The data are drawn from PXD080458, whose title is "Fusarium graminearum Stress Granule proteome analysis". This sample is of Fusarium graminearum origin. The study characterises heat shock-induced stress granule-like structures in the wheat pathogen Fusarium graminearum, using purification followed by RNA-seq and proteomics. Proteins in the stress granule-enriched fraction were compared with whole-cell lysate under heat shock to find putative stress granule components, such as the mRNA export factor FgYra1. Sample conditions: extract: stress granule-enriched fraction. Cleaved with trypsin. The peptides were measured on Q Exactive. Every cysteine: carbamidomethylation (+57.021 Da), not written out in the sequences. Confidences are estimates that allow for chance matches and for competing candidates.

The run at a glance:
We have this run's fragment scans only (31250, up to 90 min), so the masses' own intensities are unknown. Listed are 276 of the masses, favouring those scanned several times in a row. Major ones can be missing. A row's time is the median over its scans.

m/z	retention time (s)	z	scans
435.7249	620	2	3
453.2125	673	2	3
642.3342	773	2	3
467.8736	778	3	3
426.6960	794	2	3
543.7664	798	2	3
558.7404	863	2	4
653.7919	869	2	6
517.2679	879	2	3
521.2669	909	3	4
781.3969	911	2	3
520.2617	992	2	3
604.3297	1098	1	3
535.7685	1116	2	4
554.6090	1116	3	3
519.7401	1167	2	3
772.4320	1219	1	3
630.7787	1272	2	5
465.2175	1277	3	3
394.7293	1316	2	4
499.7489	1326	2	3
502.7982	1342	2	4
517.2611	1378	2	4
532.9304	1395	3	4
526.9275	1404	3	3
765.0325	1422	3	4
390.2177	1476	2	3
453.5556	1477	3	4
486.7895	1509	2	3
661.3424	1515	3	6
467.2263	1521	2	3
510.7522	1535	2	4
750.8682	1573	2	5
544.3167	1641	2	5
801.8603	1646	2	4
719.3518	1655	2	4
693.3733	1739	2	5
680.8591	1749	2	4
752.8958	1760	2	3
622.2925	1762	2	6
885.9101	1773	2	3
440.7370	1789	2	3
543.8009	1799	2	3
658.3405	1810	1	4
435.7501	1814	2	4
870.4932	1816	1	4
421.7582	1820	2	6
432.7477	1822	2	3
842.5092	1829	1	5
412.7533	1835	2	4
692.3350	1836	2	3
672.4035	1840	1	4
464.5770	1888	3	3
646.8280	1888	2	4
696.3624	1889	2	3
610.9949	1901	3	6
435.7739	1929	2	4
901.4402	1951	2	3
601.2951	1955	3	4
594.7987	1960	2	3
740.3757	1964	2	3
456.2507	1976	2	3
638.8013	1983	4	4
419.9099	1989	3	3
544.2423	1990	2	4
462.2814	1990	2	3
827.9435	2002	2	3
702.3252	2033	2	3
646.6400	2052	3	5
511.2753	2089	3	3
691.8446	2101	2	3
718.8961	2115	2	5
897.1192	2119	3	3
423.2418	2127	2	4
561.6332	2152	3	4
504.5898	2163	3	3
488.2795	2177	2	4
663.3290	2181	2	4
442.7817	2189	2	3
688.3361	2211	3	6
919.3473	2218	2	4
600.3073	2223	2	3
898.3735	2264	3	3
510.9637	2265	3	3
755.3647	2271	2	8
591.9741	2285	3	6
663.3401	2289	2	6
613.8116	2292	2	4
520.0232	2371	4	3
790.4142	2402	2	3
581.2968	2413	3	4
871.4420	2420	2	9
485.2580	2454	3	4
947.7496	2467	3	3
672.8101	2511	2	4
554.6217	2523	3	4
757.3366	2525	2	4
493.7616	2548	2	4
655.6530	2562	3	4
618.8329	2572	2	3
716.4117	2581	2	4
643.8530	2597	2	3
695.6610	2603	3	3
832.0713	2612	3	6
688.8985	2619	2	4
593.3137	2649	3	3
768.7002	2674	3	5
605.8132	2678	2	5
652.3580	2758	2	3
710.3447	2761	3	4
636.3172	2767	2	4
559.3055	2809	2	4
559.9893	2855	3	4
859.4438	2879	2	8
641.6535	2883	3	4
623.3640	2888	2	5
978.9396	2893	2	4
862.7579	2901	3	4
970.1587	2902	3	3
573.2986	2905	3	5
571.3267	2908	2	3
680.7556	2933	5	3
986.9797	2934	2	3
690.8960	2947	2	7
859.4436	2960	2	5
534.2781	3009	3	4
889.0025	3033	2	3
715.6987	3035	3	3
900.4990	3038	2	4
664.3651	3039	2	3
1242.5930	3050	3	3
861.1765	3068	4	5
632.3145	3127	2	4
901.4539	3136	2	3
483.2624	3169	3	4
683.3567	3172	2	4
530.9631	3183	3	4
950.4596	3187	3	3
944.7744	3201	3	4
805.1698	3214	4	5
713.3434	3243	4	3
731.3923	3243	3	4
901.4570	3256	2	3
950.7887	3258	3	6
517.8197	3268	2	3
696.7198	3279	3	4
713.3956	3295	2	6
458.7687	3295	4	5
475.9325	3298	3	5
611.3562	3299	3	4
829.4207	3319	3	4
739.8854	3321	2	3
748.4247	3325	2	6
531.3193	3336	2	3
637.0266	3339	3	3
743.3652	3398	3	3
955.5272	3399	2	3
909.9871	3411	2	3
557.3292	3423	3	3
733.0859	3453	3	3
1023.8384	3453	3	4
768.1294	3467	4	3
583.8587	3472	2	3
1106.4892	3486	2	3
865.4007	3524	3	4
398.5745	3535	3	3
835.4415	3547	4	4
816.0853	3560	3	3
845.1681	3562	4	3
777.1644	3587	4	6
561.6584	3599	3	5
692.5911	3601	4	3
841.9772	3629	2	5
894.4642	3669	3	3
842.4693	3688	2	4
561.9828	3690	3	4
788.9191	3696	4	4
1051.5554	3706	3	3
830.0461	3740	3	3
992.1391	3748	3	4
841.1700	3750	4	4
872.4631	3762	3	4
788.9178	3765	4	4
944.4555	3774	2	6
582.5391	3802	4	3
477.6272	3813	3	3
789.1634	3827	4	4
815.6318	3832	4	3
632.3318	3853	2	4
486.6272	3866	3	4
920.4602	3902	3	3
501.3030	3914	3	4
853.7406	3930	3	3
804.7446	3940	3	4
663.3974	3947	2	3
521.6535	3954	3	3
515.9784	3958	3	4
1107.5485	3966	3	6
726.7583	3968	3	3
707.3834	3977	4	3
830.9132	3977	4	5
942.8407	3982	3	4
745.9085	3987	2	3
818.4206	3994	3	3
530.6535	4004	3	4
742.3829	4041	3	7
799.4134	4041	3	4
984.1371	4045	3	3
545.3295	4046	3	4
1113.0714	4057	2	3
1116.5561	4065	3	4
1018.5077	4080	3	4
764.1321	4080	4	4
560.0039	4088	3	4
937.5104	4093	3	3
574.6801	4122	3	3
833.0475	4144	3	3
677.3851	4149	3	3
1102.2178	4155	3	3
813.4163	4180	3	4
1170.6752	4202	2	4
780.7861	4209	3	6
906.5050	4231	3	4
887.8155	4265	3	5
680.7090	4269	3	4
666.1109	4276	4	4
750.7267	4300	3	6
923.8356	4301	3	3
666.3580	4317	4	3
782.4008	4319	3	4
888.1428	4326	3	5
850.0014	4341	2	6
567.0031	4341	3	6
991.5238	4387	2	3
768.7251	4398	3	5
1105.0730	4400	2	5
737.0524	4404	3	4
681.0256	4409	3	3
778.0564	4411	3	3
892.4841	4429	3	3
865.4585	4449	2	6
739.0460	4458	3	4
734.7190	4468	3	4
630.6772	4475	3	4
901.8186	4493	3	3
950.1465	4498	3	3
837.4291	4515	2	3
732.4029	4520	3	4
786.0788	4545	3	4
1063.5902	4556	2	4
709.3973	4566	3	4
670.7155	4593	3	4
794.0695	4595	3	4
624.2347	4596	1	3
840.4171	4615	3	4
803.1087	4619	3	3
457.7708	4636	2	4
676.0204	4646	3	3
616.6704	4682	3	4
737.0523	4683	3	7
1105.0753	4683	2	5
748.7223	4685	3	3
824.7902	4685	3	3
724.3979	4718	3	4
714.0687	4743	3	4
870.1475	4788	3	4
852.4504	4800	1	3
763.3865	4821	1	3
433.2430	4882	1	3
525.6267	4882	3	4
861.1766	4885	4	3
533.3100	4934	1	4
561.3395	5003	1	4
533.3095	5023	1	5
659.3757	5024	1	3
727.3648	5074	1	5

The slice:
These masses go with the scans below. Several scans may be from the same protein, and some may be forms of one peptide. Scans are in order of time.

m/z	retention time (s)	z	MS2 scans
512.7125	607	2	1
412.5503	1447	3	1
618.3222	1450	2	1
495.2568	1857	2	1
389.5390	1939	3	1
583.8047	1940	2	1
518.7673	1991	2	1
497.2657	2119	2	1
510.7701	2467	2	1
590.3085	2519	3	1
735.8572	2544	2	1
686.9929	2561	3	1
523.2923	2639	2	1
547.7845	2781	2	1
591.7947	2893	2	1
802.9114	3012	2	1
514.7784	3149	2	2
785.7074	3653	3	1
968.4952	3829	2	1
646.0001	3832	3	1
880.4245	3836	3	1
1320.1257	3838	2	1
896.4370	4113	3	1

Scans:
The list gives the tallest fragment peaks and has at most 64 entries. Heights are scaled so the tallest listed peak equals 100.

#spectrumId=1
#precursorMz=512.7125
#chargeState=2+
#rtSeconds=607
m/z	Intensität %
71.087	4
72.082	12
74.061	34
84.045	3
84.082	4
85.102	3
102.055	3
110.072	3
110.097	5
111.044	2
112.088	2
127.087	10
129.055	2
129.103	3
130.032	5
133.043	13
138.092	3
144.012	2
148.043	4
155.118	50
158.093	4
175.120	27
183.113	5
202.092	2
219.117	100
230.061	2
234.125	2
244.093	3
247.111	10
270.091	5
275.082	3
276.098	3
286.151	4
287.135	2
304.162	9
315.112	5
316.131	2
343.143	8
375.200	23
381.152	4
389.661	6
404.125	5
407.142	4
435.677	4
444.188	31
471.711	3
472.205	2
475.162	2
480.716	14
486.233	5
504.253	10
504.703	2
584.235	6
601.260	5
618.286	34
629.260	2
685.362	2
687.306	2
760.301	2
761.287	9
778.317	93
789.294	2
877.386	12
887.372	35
Candidates, best first:
1. M(ox)VCNEAER (prob. 99%)
Protein: Nudix hydrolase domain-containing protein (FUG_LOCUS72753, A0A4E9EAW1, Gibberella zeae)
Fragment matches: 219.117 (a2); 778.317 (y6); 618.286 (y5); 175.120 (y1); 375.200 (y3); 480.716 (p-CH4SO++); 133.043 (immonium C(cam)); 877.386 (y7); 72.082 (immonium V); 247.111 (b2); 304.162 (y2); 761.287 (y6-NH3); 343.143 (b3-CH4SO); 389.661 (y6++); 601.260 (y5-NH3); 404.125 (CNE internal); 183.113 (b2-CH4SO); 486.233 (y4-H2O); 158.093 (y1-NH3); 286.151 (y2-H2O); 381.152 (y6-NH3++); 407.142 (b3); 244.093 (NE internal); 102.055 (immonium E); 84.045 (immonium E-H2O); 275.082 (CN internal); 760.301 (y6-H2O); 112.088 (immonium R-NH3); 287.135 (y2-NH3); 475.162 (CNEA internal)

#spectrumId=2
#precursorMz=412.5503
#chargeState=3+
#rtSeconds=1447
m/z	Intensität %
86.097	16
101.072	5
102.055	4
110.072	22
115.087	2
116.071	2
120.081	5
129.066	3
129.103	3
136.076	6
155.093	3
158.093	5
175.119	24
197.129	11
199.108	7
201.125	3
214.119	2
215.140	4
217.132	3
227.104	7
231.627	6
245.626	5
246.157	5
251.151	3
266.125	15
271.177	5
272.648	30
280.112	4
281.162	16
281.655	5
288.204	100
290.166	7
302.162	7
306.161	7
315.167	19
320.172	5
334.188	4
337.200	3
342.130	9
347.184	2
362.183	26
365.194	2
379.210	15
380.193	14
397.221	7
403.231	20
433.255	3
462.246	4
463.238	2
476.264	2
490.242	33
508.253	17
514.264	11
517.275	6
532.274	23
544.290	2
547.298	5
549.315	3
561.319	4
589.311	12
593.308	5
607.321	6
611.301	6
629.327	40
Candidates, best first:
1. ELHQVPEDIR (prob. 99%)
Protein: Nudix hydrolase domain-containing protein (FUG_LOCUS72753, A0A4E9EAW1, Gibberella zeae)
Fragment matches: 288.204 (y2); 629.327 (y5); 490.242 (b4-H2O); 362.183 (b3-H2O); 175.119 (y1); 532.274 (y4); 110.072 (immonium H); 403.231 (y3); 315.167 (y5++); 508.253 (b4); 86.097 (immonium L/I); 379.210 (LHQ internal); 266.125 (HQ internal); 380.193 (b3); 589.311 (b5-H2O); 514.264 (y4-H2O); 197.129 (VP internal); 342.130 (PED internal); 306.161 (y5-H2O++); 227.104 (PE internal); 199.108 (PE-CO internal); 607.321 (b5); 101.072 (immonium Q); 158.093 (y1-NH3); 245.626 (b4-H2O++); 271.177 (y2-NH3); 462.246 (HQVP internal); 215.140 (a2); 102.055 (a1); 251.151 (LH internal); 365.194 (HQV internal)

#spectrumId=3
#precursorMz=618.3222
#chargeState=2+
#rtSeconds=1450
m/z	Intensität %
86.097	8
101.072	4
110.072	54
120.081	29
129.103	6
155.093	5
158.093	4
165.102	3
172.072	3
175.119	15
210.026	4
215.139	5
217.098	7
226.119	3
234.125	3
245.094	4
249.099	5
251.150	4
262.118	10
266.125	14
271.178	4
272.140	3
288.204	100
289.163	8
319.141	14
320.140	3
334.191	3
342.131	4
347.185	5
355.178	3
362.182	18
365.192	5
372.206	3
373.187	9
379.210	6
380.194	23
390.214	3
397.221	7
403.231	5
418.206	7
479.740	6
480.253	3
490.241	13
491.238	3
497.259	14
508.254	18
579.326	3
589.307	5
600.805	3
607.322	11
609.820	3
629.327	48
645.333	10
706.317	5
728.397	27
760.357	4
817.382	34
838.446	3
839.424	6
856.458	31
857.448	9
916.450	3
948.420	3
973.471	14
Same neutral mass as scan 2, in a different charge state and at about the same time. Recurring here: scan 2's b3, b4, b5, y1, y2, y3 and y5.
Candidates, best first:
1. ELHQVPEDIR (prob. 99%)
Protein: Nudix hydrolase domain-containing protein (FUG_LOCUS72753, A0A4E9EAW1, Gibberella zeae)
Fragment matches: 288.204 (y2); 110.072 (immonium H); 629.327 (y5); 856.458 (y7); 728.397 (y6); 380.194 (b3); 508.254 (b4); 362.182 (b3-H2O); 175.119 (y1); 266.125 (HQ internal); 497.259 (y8++); 490.241 (b4-H2O); 607.322 (b5); 86.097 (immonium L/I); 379.210 (LHQ internal); 839.424 (y7-NH3); 215.139 (a2); 365.192 (HQV internal); 589.307 (b5-H2O); 403.231 (y3); 251.150 (LH internal); 271.178 (y2-NH3); 342.131 (PED internal); 101.072 (immonium Q); 158.093 (y1-NH3); 838.446 (y7-H2O); 579.326 (a5)
Further peaks fit a co-eluting peptide: FNGVGDQVEGGR/2 at m/z 617.79, with 262.118 (b2); 289.163 (y3); 319.141 (b3); 418.206 (y4); 645.333 (y6); 760.357 (y7); 817.382 (b8); 916.450 (y9); 973.471 (y10)

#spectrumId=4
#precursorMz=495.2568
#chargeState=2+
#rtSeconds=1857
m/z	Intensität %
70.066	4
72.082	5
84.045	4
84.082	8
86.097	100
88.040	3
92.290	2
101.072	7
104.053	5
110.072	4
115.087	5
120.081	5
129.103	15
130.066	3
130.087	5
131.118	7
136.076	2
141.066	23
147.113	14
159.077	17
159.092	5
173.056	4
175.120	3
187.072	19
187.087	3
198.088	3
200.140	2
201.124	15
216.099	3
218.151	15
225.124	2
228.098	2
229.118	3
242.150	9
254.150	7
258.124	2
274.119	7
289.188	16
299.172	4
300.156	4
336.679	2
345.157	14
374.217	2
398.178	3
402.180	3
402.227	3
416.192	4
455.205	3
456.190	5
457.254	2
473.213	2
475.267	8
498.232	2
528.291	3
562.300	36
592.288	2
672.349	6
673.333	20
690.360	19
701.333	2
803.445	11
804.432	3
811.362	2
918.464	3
Candidates, best first:
1. ADLQSWAAK (prob. 99%)
Protein: Sphingolipid C9-methyltransferase 2 (MT2, I1RNL0, Gibberella zeae)
Fragment matches: 86.097 (immonium L/I); 562.300 (y5); 673.333 (y6-NH3); 690.360 (y6); 187.072 (b2); 159.077 (a2); 289.188 (y3); 201.124 (y2-NH3); 129.103 (y1-H2O); 218.151 (y2); 147.113 (y1); 345.157 (SWA internal); 803.445 (y7); 242.150 (LQ internal); 475.267 (y4); 84.082 (immonium K-NH3); 101.072 (immonium Q); 274.119 (SW internal); 672.349 (y6-H2O); 130.087 (y1-NH3); 159.092 (immonium W); 300.156 (b3); 84.045 (immonium Q-NH3); 416.192 (SWAA internal); 918.464 (y8); 88.040 (immonium D); 402.227 (y7++); 402.180 (QSW internal); 198.088 (QS-H2O internal); 229.118 (DL internal); 216.099 (QS internal); 258.124 (WA internal); 200.140 (y2-H2O); 336.679 (y6-H2O++); 457.254 (y4-H2O); 701.333 (b6); 473.213 (QSWA internal)

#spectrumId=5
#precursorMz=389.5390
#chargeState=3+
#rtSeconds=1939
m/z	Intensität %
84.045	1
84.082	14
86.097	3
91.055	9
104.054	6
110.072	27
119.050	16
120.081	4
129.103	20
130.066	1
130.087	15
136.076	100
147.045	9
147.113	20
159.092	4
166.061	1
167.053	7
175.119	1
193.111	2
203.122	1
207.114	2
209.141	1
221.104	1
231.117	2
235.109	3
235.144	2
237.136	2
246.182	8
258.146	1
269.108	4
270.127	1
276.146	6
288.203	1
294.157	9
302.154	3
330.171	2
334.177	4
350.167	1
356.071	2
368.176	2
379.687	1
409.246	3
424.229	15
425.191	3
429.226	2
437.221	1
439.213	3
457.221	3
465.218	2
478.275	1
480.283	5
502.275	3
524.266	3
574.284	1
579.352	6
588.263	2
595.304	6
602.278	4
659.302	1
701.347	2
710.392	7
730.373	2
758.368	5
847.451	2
Candidates, best first:
1. YGVHMVAYVK (prob. 99%)
Protein: Nudix hydrolase domain-containing protein (FUG_LOCUS72753, A0A4E9EAW1, Gibberella zeae)
Fragment matches: 136.076 (immonium Y); 110.072 (immonium H); 147.113 (y1); 129.103 (y1-H2O); 130.087 (y1-NH3); 424.229 (y7++); 84.082 (immonium K-NH3); 294.157 (GVH internal); 246.182 (y2); 710.392 (y6); 104.054 (immonium M); 579.352 (y5); 758.368 (b7); 480.283 (y4); 334.177 (VAY internal); 269.108 (HM internal); 302.154 (b3-H2O); 502.275 (y9++); 235.109 (AY internal); 409.246 (y3); 439.213 (b4-H2O); 457.221 (b4); 368.176 (VHM internal); 847.451 (y7); 465.218 (MVAY internal); 429.226 (a4); 237.136 (VH internal); 207.114 (AY-CO internal); 730.373 (a7); 231.117 (MV internal); 588.263 (b5); 203.122 (MV-CO internal); 379.687 (b7++); 209.141 (VH-CO internal)

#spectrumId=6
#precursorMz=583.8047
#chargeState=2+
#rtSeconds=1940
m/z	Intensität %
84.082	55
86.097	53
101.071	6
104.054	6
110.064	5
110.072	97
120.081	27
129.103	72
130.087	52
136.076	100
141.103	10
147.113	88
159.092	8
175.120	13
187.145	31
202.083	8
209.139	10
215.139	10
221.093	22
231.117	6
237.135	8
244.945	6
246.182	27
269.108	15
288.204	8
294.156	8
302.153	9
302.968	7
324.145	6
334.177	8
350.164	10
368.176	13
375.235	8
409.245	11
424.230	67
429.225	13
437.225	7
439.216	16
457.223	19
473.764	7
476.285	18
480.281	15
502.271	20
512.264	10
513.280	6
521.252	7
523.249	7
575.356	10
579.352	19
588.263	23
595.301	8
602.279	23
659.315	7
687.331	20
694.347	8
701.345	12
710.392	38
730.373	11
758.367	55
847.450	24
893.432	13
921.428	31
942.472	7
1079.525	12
The same neutral mass as scan 5, in a different charge state and at about the same time. Recurring here: that scan's y2, y3, y4, y5, y6, y7, y7++ and y9++.
Candidates, best first:
1. YGVHMVAYVK (prob. 99%)
Protein: Nudix hydrolase domain-containing protein (FUG_LOCUS72753, A0A4E9EAW1, Gibberella zeae)
Fragment matches: 136.076 (immonium Y); 110.072 (immonium H); 147.113 (y1); 129.103 (y1-H2O); 424.230 (y7++); 84.082 (immonium K-NH3); 758.367 (b7); 130.087 (y1-NH3); 710.392 (y6); 921.428 (b8); 246.182 (y2); 847.450 (y7); 588.263 (b5); 221.093 (b2); 502.271 (y9++); 687.331 (b6); 579.352 (y5); 457.223 (b4); 439.216 (HMVA internal); 269.108 (HM internal); 480.281 (y4); 429.225 (a4); 368.176 (VHM internal); 893.432 (a8); 730.373 (a7); 409.245 (y3); 209.139 (VH-CO internal); 302.153 (b3-H2O); 334.177 (VAY internal); 237.135 (VH internal); 294.156 (GVH internal); 473.764 (y8++); 104.054 (immonium M); 231.117 (MV internal)
Further peaks fit a co-eluting peptide: LRNEPDEDGFVTVTR/3 at m/z 583.29, with 175.120 (y1); 375.235 (y3); 476.285 (y4); 513.280 (b4); 575.356 (y5)

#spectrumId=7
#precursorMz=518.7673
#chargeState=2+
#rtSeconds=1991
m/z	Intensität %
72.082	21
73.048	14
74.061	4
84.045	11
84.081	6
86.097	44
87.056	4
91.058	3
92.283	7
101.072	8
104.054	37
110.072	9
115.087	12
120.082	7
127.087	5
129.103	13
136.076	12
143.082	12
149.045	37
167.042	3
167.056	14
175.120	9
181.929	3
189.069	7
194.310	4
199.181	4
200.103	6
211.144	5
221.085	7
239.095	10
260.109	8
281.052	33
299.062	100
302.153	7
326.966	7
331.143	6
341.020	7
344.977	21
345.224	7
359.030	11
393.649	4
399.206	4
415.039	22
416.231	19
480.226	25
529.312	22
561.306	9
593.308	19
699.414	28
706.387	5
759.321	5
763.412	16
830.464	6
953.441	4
Candidates, best first:
1. AAMGLIGTM(ox)R (prob. 99%)
Protein: Nudix hydrolase domain-containing protein (FUG_LOCUS72753, A0A4E9EAW1, Gibberella zeae)
Fragment matches: 86.097 (immonium L/I); 104.054 (immonium M); 699.414 (y7-CH4SO); 480.226 (y4); 529.312 (y5-CH4SO); 593.308 (y5); 763.412 (y7); 115.087 (a2); 143.082 (b2); 175.120 (y1); 260.109 (AMG internal); 302.153 (MGL internal); 331.143 (b4); 706.387 (y6); 74.061 (immonium T)

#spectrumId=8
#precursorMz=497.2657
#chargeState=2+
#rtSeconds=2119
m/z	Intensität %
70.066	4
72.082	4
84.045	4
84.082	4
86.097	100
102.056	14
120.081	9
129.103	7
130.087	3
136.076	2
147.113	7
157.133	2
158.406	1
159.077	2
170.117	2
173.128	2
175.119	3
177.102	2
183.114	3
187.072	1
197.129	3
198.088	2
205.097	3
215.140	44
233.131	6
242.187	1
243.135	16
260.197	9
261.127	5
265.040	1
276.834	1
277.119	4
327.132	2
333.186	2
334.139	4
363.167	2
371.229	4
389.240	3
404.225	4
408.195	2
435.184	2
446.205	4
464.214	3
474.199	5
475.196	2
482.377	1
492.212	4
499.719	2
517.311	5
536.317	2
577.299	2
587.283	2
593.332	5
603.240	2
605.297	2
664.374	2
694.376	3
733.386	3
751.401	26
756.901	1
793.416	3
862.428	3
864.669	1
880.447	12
Candidates, best first:
1. LEGTGFEIK (prob. 99%)
Protein: Sphingolipid C9-methyltransferase 2 (MT2, I1RNL0, Gibberella zeae)
Fragment matches: 86.097 (immonium L/I); 215.140 (a2); 751.401 (y7); 243.135 (b2); 102.056 (immonium E); 880.447 (y8); 260.197 (y2); 120.081 (immonium F); 147.113 (y1); 129.103 (y1-H2O); 593.332 (y5); 371.229 (y3-H2O); 84.045 (immonium E-H2O); 84.082 (immonium K-NH3); 334.139 (GFE internal); 277.119 (FE internal); 733.386 (y7-H2O); 862.428 (y8-H2O); 389.240 (y3); 694.376 (y6); 130.087 (y1-NH3); 205.097 (GF internal); 587.283 (b6-H2O); 363.167 (GTGF internal); 159.077 (GT internal); 536.317 (y4); 177.102 (GF-CO internal); 577.299 (a6); 605.297 (b6); 242.187 (y2-H2O); 187.072 (EG internal)

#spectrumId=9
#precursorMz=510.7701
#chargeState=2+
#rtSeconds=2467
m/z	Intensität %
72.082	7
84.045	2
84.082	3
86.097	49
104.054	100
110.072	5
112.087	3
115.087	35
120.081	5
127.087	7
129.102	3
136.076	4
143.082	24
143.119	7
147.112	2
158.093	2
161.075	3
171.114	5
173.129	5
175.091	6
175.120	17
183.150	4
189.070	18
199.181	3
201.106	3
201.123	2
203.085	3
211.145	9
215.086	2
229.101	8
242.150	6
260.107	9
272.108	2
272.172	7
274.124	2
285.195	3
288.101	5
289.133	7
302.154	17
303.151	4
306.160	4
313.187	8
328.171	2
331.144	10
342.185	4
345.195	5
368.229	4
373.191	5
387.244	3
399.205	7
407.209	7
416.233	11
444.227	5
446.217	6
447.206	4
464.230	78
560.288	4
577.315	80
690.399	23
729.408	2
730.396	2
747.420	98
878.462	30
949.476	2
Against scan 7, this peptide measures about 15.99 Da lighter. Shared peaks include scan 7's b2, b4 and y1. Moved by the same mass: that scan's y4 to 464.230, y5 to 577.315, y6 to 690.399, y7 to 747.420.
Candidates, best first:
1. AAMGLIGTMR (prob. 99%)
Protein: Nudix hydrolase domain-containing protein (FUG_LOCUS72753, A0A4E9EAW1, Gibberella zeae)
Fragment matches: 104.054 (immonium M); 747.420 (y7); 577.315 (y5); 464.230 (y4); 86.097 (immonium L/I); 115.087 (a2); 878.462 (y8); 143.082 (b2); 690.399 (y6); 189.070 (MG internal); 302.154 (MGL internal); 175.120 (y1); 416.233 (a5); 331.144 (b4); 260.107 (AMG internal); 407.209 (y3); 143.119 (GL-CO internal); 289.133 (y2-NH3); 446.217 (y4-H2O); 175.091 (AM-CO internal); 444.227 (b5); 171.114 (GL internal); 373.191 (AMGL internal); 306.160 (y2); 447.206 (y4-NH3); 560.288 (y5-NH3); 303.151 (a4); 161.075 (MG-CO internal); 112.087 (immonium R-NH3); 203.085 (AM internal); 274.124 (b3); 730.396 (y7-NH3); 158.093 (y1-NH3); 729.408 (y7-H2O)

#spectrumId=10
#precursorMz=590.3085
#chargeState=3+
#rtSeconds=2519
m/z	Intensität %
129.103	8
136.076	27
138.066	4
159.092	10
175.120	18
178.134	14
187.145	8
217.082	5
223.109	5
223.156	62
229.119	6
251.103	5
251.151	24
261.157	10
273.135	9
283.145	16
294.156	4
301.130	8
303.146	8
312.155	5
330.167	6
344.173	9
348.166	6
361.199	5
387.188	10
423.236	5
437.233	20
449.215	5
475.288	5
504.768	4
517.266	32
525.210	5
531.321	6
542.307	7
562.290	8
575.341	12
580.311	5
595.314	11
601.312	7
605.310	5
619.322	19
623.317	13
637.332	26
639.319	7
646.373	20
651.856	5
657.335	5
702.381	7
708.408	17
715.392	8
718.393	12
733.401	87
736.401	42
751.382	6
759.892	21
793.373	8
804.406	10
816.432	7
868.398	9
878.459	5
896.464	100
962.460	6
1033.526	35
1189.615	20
Candidates, best first:
1. HIDTIGVHYSATLWR (prob. 99%)
Protein: Sphingolipid C9-methyltransferase 2 (MT2, I1RNL0, Gibberella zeae)
Fragment matches: 896.464 (y7); 733.401 (y6); 223.156 (a2); 736.401 (b7); 1033.526 (y8); 517.266 (y8++); 136.076 (immonium Y); 637.332 (b6); 251.151 (b2); 759.892 (y13++); 646.373 (y5); 1189.615 (y10); 437.233 (b8++); 619.322 (b6-H2O); 175.120 (y1); 708.408 (a7); 718.393 (b7-H2O); 595.314 (y10++); 387.188 (DTIG internal); 159.092 (immonium W); 344.173 (y2-NH3); 273.135 (HY-CO internal); 301.130 (HY internal); 715.392 (y6-H2O); 639.319 (b12-H2O++); 816.432 (y14++); 702.381 (y12++); 348.166 (b3-H2O); 229.119 (ID internal); 751.382 (y13-NH3++); 330.167 (IDT internal); 651.856 (y11++); 217.082 (DT internal); 251.103 (YS internal); 223.109 (YS-CO internal); 449.215 (b4-H2O); 312.155 (IDT-H2O internal); 878.459 (y7-H2O); 361.199 (y2); 580.311 (b5); 294.156 (GVH internal)

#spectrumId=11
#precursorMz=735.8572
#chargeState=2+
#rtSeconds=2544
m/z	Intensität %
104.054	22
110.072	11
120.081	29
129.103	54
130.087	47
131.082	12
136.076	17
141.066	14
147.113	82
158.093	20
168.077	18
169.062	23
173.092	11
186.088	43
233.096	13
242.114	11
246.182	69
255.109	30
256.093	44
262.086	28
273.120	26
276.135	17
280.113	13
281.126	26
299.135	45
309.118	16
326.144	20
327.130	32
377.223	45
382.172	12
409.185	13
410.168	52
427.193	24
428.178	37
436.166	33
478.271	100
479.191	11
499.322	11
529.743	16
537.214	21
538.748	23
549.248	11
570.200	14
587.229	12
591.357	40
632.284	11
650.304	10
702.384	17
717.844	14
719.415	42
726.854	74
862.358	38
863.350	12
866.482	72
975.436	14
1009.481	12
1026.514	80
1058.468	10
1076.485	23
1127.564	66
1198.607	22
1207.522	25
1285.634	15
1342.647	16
Candidates, best first:
1. QGSATCFQITMVK (prob. 99%)
Protein: Sphingolipid C9-methyltransferase 2 (MT2, I1RNL0, Gibberella zeae)
Fragment matches: 478.271 (y4); 147.113 (y1); 1026.514 (y8); 726.854 (p-H2O++); 866.482 (y7); 246.182 (y2); 1127.564 (y9); 129.103 (y1-H2O); 130.087 (y1-NH3); 377.223 (y3); 256.093 (b3-NH3); 186.088 (b2); 719.415 (y6); 591.357 (y5); 862.358 (b8-H2O); 428.178 (b5-NH3); 436.166 (CFQ internal); 327.130 (b4-NH3); 255.109 (b3-H2O); 120.081 (immonium F); 262.086 (TC internal); 273.120 (b3); 1207.522 (b11-H2O); 427.193 (b5-H2O); 1076.485 (b10-H2O); 169.062 (b2-NH3); 1198.607 (y10); 104.054 (immonium M); 537.214 (TCFQ internal); 326.144 (b4-H2O); 158.093 (a2); 168.077 (b2-H2O); 276.135 (FQ internal); 702.384 (y6-NH3); 1342.647 (y12); 1285.634 (y11); 975.436 (b9-H2O); 233.096 (TM internal); 1009.481 (y8-NH3); 587.229 (b6-H2O); 549.248 (CFQI internal); 173.092 (AT internal)

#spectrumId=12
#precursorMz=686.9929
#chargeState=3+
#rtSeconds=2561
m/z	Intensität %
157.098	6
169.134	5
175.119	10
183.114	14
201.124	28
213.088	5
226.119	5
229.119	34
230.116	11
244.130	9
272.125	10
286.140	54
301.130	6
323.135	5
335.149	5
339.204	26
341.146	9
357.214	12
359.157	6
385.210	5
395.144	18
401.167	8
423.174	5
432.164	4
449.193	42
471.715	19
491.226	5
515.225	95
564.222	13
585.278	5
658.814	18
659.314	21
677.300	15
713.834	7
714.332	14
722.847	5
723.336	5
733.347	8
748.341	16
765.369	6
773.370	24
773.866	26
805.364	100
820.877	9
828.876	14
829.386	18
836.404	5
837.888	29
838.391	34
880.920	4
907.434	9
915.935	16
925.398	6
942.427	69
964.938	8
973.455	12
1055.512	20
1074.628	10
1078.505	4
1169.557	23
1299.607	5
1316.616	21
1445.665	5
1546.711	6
Candidates, best first:
1. IDGVETQFNLHGALDNCR (prob. 99%)
Protein: Sphingolipid C9-methyltransferase 2 (MT2, I1RNL0, Gibberella zeae)
Fragment matches: 805.364 (y7); 942.427 (y8); 286.140 (b3); 449.193 (y3); 838.391 (y14++ M+1); 229.119 (b2); 837.888 (y14++); 201.124 (a2); 773.866 (y13++ M+1); 773.370 (y13++); 1169.557 (y10); 659.314 (y11++ M+1); 1316.616 (y11); 1055.512 (y9); 471.715 (y8++); 829.386 (y14-NH3++); 658.814 (y11++); 915.935 (y16++); 748.341 (y6); 677.300 (y5); 714.332 (y12-NH3++); 828.876 (y14-H2O++); 564.222 (y4); 973.455 (y17++); 357.214 (a4); 230.116 (TQ internal); 272.125 (DGV internal); 175.119 (y1); 341.146 (ETQ-H2O internal); 401.167 (DGVE internal); 964.938 (y17-NH3++); 713.834 (y12-H2O++); 359.157 (ETQ internal); 925.398 (y8-NH3); 157.098 (GV internal); 585.278 (y10++); 1299.607 (y11-NH3); 722.847 (y12++); 385.210 (b4); 491.226 (TQFN internal); 335.149 (y2); 432.164 (y3-NH3)

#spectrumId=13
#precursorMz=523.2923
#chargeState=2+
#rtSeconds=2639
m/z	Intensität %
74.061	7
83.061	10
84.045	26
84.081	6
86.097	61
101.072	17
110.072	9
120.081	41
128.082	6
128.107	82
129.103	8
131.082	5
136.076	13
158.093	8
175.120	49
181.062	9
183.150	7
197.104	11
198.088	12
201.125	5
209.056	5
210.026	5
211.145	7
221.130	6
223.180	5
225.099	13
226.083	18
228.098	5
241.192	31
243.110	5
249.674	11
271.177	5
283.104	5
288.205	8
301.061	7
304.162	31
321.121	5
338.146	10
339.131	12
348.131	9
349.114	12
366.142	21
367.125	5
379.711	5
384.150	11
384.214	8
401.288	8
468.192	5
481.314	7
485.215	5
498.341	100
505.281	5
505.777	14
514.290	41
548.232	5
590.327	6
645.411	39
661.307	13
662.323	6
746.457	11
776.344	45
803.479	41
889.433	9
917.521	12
Candidates, best first:
1. QNGTFPLLR (prob. 99%)
Protein: Nudix hydrolase domain-containing protein (FUG_LOCUS72753, A0A4E9EAW1, Gibberella zeae)
Fragment matches: 498.341 (y4); 86.097 (immonium L/I); 175.120 (y1); 514.290 (p-H2O++); 120.081 (immonium F); 803.479 (y7); 645.411 (y5); 84.045 (immonium Q-NH3); 226.083 (b2-NH3); 101.072 (a1); 225.099 (b2-H2O); 917.521 (y8); 249.674 (y4++); 384.150 (b4-NH3); 746.457 (y6); 158.093 (y1-NH3); 401.288 (y3); 288.205 (y2); 211.145 (PL internal); 183.150 (PL-CO internal); 481.314 (y4-NH3); 74.061 (immonium T); 283.104 (b3-NH3); 271.177 (y2-NH3); 243.110 (b2)

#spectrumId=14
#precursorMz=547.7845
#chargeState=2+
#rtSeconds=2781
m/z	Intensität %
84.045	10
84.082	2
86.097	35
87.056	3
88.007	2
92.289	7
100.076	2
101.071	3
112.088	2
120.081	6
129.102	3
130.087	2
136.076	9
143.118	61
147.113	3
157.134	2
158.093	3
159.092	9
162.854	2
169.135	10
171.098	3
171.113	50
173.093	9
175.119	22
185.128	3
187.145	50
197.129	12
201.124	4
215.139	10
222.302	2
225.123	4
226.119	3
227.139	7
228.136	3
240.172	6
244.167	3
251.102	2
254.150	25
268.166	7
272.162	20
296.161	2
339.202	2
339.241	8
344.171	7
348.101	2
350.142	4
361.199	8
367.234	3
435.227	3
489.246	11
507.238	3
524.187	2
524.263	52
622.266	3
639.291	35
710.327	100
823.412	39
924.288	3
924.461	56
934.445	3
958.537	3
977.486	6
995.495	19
Candidates, best first:
1. VATLADYWR (prob. 99%)
Protein: Nudix hydrolase domain-containing protein (FUG_LOCUS72753, A0A4E9EAW1, Gibberella zeae)
Fragment matches: 710.327 (y5); 143.118 (a2); 924.461 (y7); 524.263 (y3); 187.145 (TL-CO internal); 171.113 (b2); 823.412 (y6); 639.291 (y4); 86.097 (immonium L/I); 254.150 (b3-H2O); 175.119 (y1); 272.162 (b3); 995.495 (y8); 197.129 (TL-H2O internal); 489.246 (y8-H2O++); 215.139 (TL internal); 136.076 (immonium Y); 159.092 (immonium W); 173.093 (AT internal); 361.199 (y2); 344.171 (y2-NH3); 977.486 (y8-H2O); 507.238 (y3-NH3); 185.128 (LA internal); 244.167 (a3); 622.266 (y4-NH3); 367.234 (b4-H2O); 158.093 (y1-NH3); 157.134 (LA-CO internal); 112.088 (immonium R-NH3)

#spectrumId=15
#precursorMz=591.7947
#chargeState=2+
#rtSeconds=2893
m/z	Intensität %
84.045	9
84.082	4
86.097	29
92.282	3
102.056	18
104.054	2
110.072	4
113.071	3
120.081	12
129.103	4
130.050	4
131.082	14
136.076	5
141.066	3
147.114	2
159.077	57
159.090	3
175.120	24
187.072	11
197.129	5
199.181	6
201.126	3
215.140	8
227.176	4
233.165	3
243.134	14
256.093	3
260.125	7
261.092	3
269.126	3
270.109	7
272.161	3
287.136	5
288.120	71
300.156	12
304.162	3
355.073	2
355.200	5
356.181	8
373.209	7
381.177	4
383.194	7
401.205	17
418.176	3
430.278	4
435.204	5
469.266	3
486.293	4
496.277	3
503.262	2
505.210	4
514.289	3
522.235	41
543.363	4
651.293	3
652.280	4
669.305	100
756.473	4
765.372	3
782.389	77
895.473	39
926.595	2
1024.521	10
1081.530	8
Candidates, best first:
1. TGELLFSMER (prob. 99%)
Protein: Nudix hydrolase domain-containing protein (FUG_LOCUS72753, A0A4E9EAW1, Gibberella zeae)
Fragment matches: 669.305 (y5); 782.389 (y6); 288.120 (b3); 159.077 (b2); 522.235 (y4); 895.473 (y7); 86.097 (immonium L/I); 175.120 (y1); 102.056 (immonium E); 401.205 (b4); 243.134 (EL internal); 131.082 (a2); 300.156 (GEL internal); 120.081 (immonium F); 187.072 (GE internal); 1024.521 (y8); 84.045 (immonium E-H2O); 1081.530 (y9); 215.140 (EL-CO internal); 270.109 (b3-H2O); 260.125 (a3); 373.209 (a4); 383.194 (b4-H2O); 199.181 (LL-CO internal); 435.204 (y3); 287.136 (y2-NH3); 227.176 (LL internal); 652.280 (y5-NH3); 505.210 (y4-NH3); 486.293 (a5); 496.277 (b5-H2O); 304.162 (y2); 141.066 (b2-H2O); 651.293 (y5-H2O); 514.289 (b5); 261.092 (ME internal); 418.176 (y3-NH3); 104.054 (immonium M)

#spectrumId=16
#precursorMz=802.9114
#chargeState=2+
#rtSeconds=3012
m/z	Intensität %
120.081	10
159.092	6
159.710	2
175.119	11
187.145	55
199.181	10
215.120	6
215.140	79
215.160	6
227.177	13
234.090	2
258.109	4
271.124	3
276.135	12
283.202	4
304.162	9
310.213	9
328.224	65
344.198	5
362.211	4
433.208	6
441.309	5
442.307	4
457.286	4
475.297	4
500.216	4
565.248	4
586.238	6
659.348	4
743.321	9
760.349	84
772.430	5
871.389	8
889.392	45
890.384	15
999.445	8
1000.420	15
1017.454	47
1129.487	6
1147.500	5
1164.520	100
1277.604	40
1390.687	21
Candidates, best first:
1. TILLFQEPTEEER (prob. 99%)
Protein: Nudix hydrolase domain-containing protein (FUG_LOCUS72753, A0A4E9EAW1, Gibberella zeae)
Fragment matches: 1164.520 (y9); 760.349 (y6); 215.140 (b2); 328.224 (b3); 187.145 (a2); 1017.454 (y8); 889.392 (y7); 1277.604 (y10); 1390.687 (y11); 1000.420 (y8-NH3); 227.177 (IL internal); 276.135 (FQ internal); 175.119 (y1); 120.081 (immonium F); 199.181 (IL-CO internal); 310.213 (b3-H2O); 304.162 (y2); 743.321 (y6-NH3); 999.445 (y8-H2O); 871.389 (y7-H2O); 433.208 (y3); 586.238 (PTEEE internal); 441.309 (b4); 1147.500 (y9-NH3); 258.109 (QE internal)

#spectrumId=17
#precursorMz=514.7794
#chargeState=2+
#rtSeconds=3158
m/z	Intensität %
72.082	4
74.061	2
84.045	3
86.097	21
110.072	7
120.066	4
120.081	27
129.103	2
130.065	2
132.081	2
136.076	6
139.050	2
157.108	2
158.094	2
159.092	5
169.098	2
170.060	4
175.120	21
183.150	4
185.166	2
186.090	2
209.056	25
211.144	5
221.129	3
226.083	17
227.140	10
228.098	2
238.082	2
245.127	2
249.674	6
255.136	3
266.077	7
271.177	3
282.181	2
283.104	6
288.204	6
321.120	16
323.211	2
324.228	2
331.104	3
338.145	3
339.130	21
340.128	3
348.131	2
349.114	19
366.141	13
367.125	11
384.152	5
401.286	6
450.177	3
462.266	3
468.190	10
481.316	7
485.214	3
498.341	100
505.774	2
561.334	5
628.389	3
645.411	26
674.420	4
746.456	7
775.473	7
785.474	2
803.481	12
Against scan 13, the neutral mass is about 17.03 Da lighter. Recurring here: that scan's y1, y2, y3, y4, y4++, y5, y6 and y7. Moved by the same mass: scan 13's b2 to 226.083.
Candidates, best first:
1. (pyro)-QNGTFPLLR (prob. 99%)
Protein: Nudix hydrolase domain-containing protein (FUG_LOCUS72753, A0A4E9EAW1, Gibberella zeae)
Fragment matches: 498.341 (y4); 120.081 (immonium F); 645.411 (y5); 209.056 (b2-NH3); 175.120 (y1); 86.097 (immonium L/I); 226.083 (b2); 366.141 (b4-H2O); 803.481 (y7); 367.125 (b4-NH3); 746.456 (y6); 481.316 (y4-NH3); 266.077 (b3-NH3); 283.104 (b3); 249.674 (y4++); 288.204 (y2); 401.286 (y3); 384.152 (b4); 211.144 (PL internal); 183.150 (PL-CO internal); 84.045 (a1); 271.177 (y2-NH3); 628.389 (y5-NH3); 74.061 (immonium T); 785.474 (y7-H2O); 245.127 (FP internal); 324.228 (PLL internal); 323.211 (y5++); 158.094 (y1-NH3); 157.108 (y1-H2O); 505.774 (p-H2O++)

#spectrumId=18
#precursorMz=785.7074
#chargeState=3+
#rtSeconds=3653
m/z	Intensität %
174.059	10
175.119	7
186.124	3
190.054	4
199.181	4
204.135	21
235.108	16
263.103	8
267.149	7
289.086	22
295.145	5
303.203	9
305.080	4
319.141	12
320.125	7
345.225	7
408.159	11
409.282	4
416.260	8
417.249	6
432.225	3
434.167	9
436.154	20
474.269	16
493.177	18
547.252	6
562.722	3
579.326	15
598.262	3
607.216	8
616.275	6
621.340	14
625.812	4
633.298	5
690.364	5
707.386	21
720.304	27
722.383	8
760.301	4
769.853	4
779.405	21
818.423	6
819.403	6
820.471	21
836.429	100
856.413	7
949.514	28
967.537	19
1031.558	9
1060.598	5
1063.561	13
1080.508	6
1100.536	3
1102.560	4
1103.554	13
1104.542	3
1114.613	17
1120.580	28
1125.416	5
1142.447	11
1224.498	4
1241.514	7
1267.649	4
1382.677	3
Candidates, best first:
1. QVHDM(ox)LDDDGVFFLQYAGIR (prob. 90%)
Protein: Sphingolipid C9-methyltransferase 2 (MT2, I1RNL0, Gibberella zeae)
Fragment matches: 707.386 (y6); 820.471 (y7); 967.537 (y8); 1114.613 (y9); 579.326 (y5); 1142.447 (b10); 416.260 (y4); 1241.514 (b11); 175.119 (y1); 345.225 (y3); 690.364 (y6-NH3); 1125.416 (b10-NH3); 1224.498 (b11-NH3); 562.722 (b10-H2O++)

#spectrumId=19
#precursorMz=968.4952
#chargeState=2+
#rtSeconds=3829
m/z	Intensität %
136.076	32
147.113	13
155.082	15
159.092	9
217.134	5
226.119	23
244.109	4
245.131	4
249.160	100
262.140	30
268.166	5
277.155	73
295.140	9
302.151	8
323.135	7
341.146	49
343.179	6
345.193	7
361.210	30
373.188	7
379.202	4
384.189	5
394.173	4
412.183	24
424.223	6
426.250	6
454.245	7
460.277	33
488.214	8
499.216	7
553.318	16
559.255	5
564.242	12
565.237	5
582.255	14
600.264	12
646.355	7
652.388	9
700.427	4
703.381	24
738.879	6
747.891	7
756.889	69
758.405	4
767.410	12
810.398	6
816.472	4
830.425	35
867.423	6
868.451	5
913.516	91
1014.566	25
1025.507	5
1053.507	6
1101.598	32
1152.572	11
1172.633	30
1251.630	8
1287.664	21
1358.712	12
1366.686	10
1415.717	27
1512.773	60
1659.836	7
Candidates, best first:
1. YIFPGADASTPLGWVVDK (prob. 99%)
Protein: Sphingolipid C9-methyltransferase 2 (MT2, I1RNL0, Gibberella zeae)
Fragment matches: 249.160 (a2); 913.516 (y8); 277.155 (b2); 756.889 (y15++); 1512.773 (y15); 341.146 (PGAD internal); 830.425 (y16++); 460.277 (y4); 1101.598 (y10); 136.076 (immonium Y); 262.140 (y2); 361.210 (y3); 1172.633 (y11); 1415.717 (y14); 1014.566 (y9); 703.381 (y6); 412.183 (PGADA internal); 226.119 (PGA internal); 1287.664 (y12); 553.318 (PLGWV internal); 155.082 (PG internal); 147.113 (y1); 1358.712 (y13); 159.092 (immonium W); 302.151 (FPG internal); 499.216 (PGADAS internal); 1659.836 (y16); 454.245 (PLGW internal); 646.355 (y5); 747.891 (y15-H2O++); 373.188 (FPGA internal); 424.223 (b3); 343.179 (GWV internal); 217.134 (FP-CO internal); 268.166 (PLG internal); 816.472 (y7); 244.109 (GW internal); 245.131 (FP internal)

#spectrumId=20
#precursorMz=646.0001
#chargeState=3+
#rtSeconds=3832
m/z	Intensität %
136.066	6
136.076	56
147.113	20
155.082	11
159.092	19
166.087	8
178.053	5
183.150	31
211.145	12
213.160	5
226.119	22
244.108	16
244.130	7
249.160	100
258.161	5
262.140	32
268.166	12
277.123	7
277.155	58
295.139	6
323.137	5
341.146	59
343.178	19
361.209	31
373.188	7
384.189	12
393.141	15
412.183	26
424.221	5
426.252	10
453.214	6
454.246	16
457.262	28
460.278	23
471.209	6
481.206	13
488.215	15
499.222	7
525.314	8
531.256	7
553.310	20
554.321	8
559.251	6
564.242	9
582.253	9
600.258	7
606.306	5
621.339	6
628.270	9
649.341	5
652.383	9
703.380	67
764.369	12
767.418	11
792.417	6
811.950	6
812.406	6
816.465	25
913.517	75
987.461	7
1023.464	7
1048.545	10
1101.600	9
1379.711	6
Same neutral mass as scan 19, at another charge and at about the same time. Shared peaks include that scan's y1, y2, y3, y4, y6, y7, y8 and y10.
Candidates, best first:
1. YIFPGADASTPLGWVVDK (prob. 99%)
Protein: Sphingolipid C9-methyltransferase 2 (MT2, I1RNL0, Gibberella zeae)
Fragment matches: 249.160 (a2); 913.517 (y8); 703.380 (y6); 341.146 (PGAD internal); 277.155 (b2); 136.076 (immonium Y); 262.140 (y2); 361.209 (y3); 183.150 (PL-CO internal); 457.262 (y8++); 412.183 (PGADA internal); 816.465 (y7); 460.278 (y4); 226.119 (PGA internal); 147.113 (y1); 343.178 (GWV internal); 159.092 (immonium W); 244.108 (GW internal); 454.246 (PLGW internal); 268.166 (PLG internal); 764.369 (b7); 211.145 (PL internal); 155.082 (PG internal); 652.383 (PLGWVV internal); 1101.600 (y10); 244.130 (y2-H2O); 373.188 (FPGA internal); 621.339 (a6); 424.221 (b3); 649.341 (b6)

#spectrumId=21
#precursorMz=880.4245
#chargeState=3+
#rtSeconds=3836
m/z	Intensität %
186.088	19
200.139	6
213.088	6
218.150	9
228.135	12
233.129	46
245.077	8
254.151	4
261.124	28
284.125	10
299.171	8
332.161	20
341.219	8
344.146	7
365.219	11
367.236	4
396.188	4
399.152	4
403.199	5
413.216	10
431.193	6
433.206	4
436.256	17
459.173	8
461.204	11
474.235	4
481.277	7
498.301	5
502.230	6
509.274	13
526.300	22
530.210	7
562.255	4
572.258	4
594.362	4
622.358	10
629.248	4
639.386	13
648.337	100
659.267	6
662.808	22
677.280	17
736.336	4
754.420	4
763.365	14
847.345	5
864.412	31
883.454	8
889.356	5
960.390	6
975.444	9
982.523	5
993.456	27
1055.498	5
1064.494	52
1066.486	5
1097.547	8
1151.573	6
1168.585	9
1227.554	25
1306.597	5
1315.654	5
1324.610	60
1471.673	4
Candidates, best first:
1. ANINLIDEVDAFPYAETDPDAFAK (prob. 99%)
Protein: Nudix hydrolase domain-containing protein (FUG_LOCUS72753, A0A4E9EAW1, Gibberella zeae)
Fragment matches: 648.337 (y6); 1324.610 (y12); 1064.494 (y10); 233.129 (PY-CO internal); 864.412 (y8); 261.124 (PY internal); 993.456 (y9); 1227.554 (y11); 662.808 (y12++); 526.300 (b5); 332.161 (PYA internal); 186.088 (b2); 436.256 (y4); 677.280 (PYAETD internal); 763.365 (y7); 639.386 (b6); 509.274 (b5-NH3); 228.135 (NI internal); 365.219 (y3); 461.204 (PYAE internal); 284.125 (PDA internal); 622.358 (b6-NH3); 413.216 (b4); 218.150 (y2); 975.444 (y9-H2O); 1168.585 (b11); 245.077 (DE internal); 299.171 (b3); 459.173 (DEVD internal); 1097.547 (b10); 883.454 (b8); 341.219 (INL internal); 344.146 (DEV internal); 431.193 (DAFP internal); 502.230 (PDAFA internal); 200.139 (y2-H2O); 1151.573 (b11-NH3); 213.088 (DP internal); 1306.597 (y12-H2O); 982.523 (b9); 498.301 (a5); 1315.654 (b12); 736.336 (y13++); 562.255 (PYAET internal); 399.152 (DPDA internal); 396.188 (b4-NH3); 433.206 (VDAF internal); 1471.673 (y13)

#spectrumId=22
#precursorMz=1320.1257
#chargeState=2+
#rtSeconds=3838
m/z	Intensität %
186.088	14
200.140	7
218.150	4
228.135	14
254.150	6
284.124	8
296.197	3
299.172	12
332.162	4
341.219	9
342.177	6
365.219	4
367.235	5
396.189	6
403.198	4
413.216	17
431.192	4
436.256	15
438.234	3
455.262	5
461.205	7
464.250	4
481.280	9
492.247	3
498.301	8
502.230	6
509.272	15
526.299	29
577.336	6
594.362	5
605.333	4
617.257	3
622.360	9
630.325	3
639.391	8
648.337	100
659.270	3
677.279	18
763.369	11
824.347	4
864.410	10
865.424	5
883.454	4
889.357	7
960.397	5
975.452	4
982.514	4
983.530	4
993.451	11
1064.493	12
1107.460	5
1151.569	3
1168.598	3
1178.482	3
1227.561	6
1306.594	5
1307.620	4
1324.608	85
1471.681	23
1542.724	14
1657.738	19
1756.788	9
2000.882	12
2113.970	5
The same neutral mass as scan 21, at another charge and at about the same time. Recurring here: scan 21's y6, y7, y8, y9, y10, y11, y12 and y13.
Candidates, best first:
1. ANINLIDEVDAFPYAETDPDAFAK (prob. 99%)
Protein: Nudix hydrolase domain-containing protein (FUG_LOCUS72753, A0A4E9EAW1, Gibberella zeae)
Fragment matches: 648.337 (y6); 1324.608 (y12); 526.299 (b5); 1471.681 (y13); 1657.738 (y15); 677.279 (PYAETD internal); 413.216 (b4); 509.272 (b5-NH3); 436.256 (y4); 186.088 (b2); 1542.724 (y14); 228.135 (NI internal); 2000.882 (y18); 1064.493 (y10); 299.172 (b3); 763.369 (y7); 993.451 (y9); 864.410 (y8); 622.360 (b6-NH3); 341.219 (INL internal); 1756.788 (y16); 284.124 (PDA internal); 498.301 (a5); 639.391 (b6); 461.205 (PYAE internal); 200.140 (y2-H2O); 396.189 (b4-NH3); 502.230 (PDAFA internal); 342.177 (NIN internal); 1227.561 (y11); 1306.594 (y12-H2O); 2113.970 (y19); 455.262 (NINL internal); 883.454 (b8); 365.219 (y3); 218.150 (y2); 332.162 (PYA internal); 431.192 (DAFP internal); 982.514 (b9); 975.452 (y9-H2O); 1151.569 (b11-NH3); 1168.598 (b11); 630.325 (y6-H2O)

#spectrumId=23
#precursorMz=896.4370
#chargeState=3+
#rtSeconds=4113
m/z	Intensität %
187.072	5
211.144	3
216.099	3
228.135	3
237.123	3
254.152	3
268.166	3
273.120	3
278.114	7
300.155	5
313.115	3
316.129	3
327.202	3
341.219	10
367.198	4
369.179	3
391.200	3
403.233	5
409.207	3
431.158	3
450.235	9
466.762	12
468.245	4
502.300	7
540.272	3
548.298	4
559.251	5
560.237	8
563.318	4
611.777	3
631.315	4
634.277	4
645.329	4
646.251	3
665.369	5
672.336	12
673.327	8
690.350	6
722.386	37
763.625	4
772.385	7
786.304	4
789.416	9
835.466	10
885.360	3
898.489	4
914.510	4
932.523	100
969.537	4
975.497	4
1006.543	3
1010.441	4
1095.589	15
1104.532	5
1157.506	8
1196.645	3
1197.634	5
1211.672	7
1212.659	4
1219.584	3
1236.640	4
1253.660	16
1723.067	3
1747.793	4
Candidates, best first:
1. EGLYNLVWEDSQGTYPIGYVLDR (prob. 99%)
Protein: Nudix hydrolase domain-containing protein (FUG_LOCUS72753, A0A4E9EAW1, Gibberella zeae)
Fragment matches: 932.523 (y8); 722.386 (y6); 1253.660 (y11); 1095.589 (y9); 466.762 (y8++); 672.336 (b6-H2O); 835.466 (y7); 789.416 (b7); 560.237 (b5-NH3); 673.327 (b6-NH3); 772.385 (b7-NH3); 502.300 (y4); 278.114 (YN internal); 690.350 (b6); 403.233 (y3); 187.072 (b2); 559.251 (b5-H2O); 665.369 (y5); 300.155 (b3); 1104.532 (b9); 1236.640 (y11-NH3); 548.298 (y9++); 975.497 (b8); 914.510 (y8-H2O); 1196.645 (y10); 211.144 (PI internal); 228.135 (NL internal); 391.200 (LYN internal); 268.166 (PIG internal); 1219.584 (b10); 316.129 (WE internal); 431.158 (WED internal); 327.202 (NLV internal); 273.120 (y2-NH3); 216.099 (SQ internal)

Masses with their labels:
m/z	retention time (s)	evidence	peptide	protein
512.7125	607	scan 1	M(ox)VCNEAER	Nudix hydrolase domain-containing protein (A0A4E9EAW1)
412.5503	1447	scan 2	ELHQVPEDIR	Nudix hydrolase domain-containing protein (A0A4E9EAW1)
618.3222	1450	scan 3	ELHQVPEDIR	Nudix hydrolase domain-containing protein (A0A4E9EAW1)
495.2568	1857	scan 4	ADLQSWAAK	MT2
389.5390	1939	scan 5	YGVHMVAYVK	Nudix hydrolase domain-containing protein (A0A4E9EAW1)
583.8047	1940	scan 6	YGVHMVAYVK	Nudix hydrolase domain-containing protein (A0A4E9EAW1)
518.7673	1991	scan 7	AAMGLIGTM(ox)R	Nudix hydrolase domain-containing protein (A0A4E9EAW1)
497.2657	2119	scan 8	LEGTGFEIK	MT2
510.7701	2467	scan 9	AAMGLIGTMR	Nudix hydrolase domain-containing protein (A0A4E9EAW1)
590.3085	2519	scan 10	HIDTIGVHYSATLWR	MT2
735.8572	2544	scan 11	QGSATCFQITMVK	MT2
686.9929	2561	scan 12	IDGVETQFNLHGALDNCR	MT2
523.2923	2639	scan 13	QNGTFPLLR	Nudix hydrolase domain-containing protein (A0A4E9EAW1)
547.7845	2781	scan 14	VATLADYWR	Nudix hydrolase domain-containing protein (A0A4E9EAW1)
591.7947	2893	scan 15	TGELLFSMER	Nudix hydrolase domain-containing protein (A0A4E9EAW1)
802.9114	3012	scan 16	TILLFQEPTEEER	Nudix hydrolase domain-containing protein (A0A4E9EAW1)
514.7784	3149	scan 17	(pyro)-QNGTFPLLR	Nudix hydrolase domain-containing protein (A0A4E9EAW1)
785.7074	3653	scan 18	QVHDM(ox)LDDDGVFFLQYAGIR	MT2
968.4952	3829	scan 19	YIFPGADASTPLGWVVDK	MT2
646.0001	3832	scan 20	YIFPGADASTPLGWVVDK	MT2
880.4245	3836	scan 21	ANINLIDEVDAFPYAETDPDAFAK	Nudix hydrolase domain-containing protein (A0A4E9EAW1)
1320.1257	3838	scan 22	ANINLIDEVDAFPYAETDPDAFAK	Nudix hydrolase domain-containing protein (A0A4E9EAW1)
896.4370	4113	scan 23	EGLYNLVWEDSQGTYPIGYVLDR	Nudix hydrolase domain-containing protein (A0A4E9EAW1)

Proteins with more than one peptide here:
- Scans 1, 2, 3, 5, 6, 7, 9, 13, 14, 15, 16, 17, 21, 22 and 23: 10 peptides of Nudix hydrolase domain-containing protein (FUG_LOCUS72753, A0A4E9EAW1, Gibberella zeae). These scans cover residues 70-93, 96-118, 122-131, 134-154, 158-175 and 188-217 of its 398 residues.
- Scans 4, 8, 10, 11, 12, 18, 19 and 20: 7 peptides of Sphingolipid C9-methyltransferase 2 (MT2, I1RNL0, Gibberella zeae). These scans cover residues 351-370, 387-428, 465-477 and 485-511 of its 521 residues.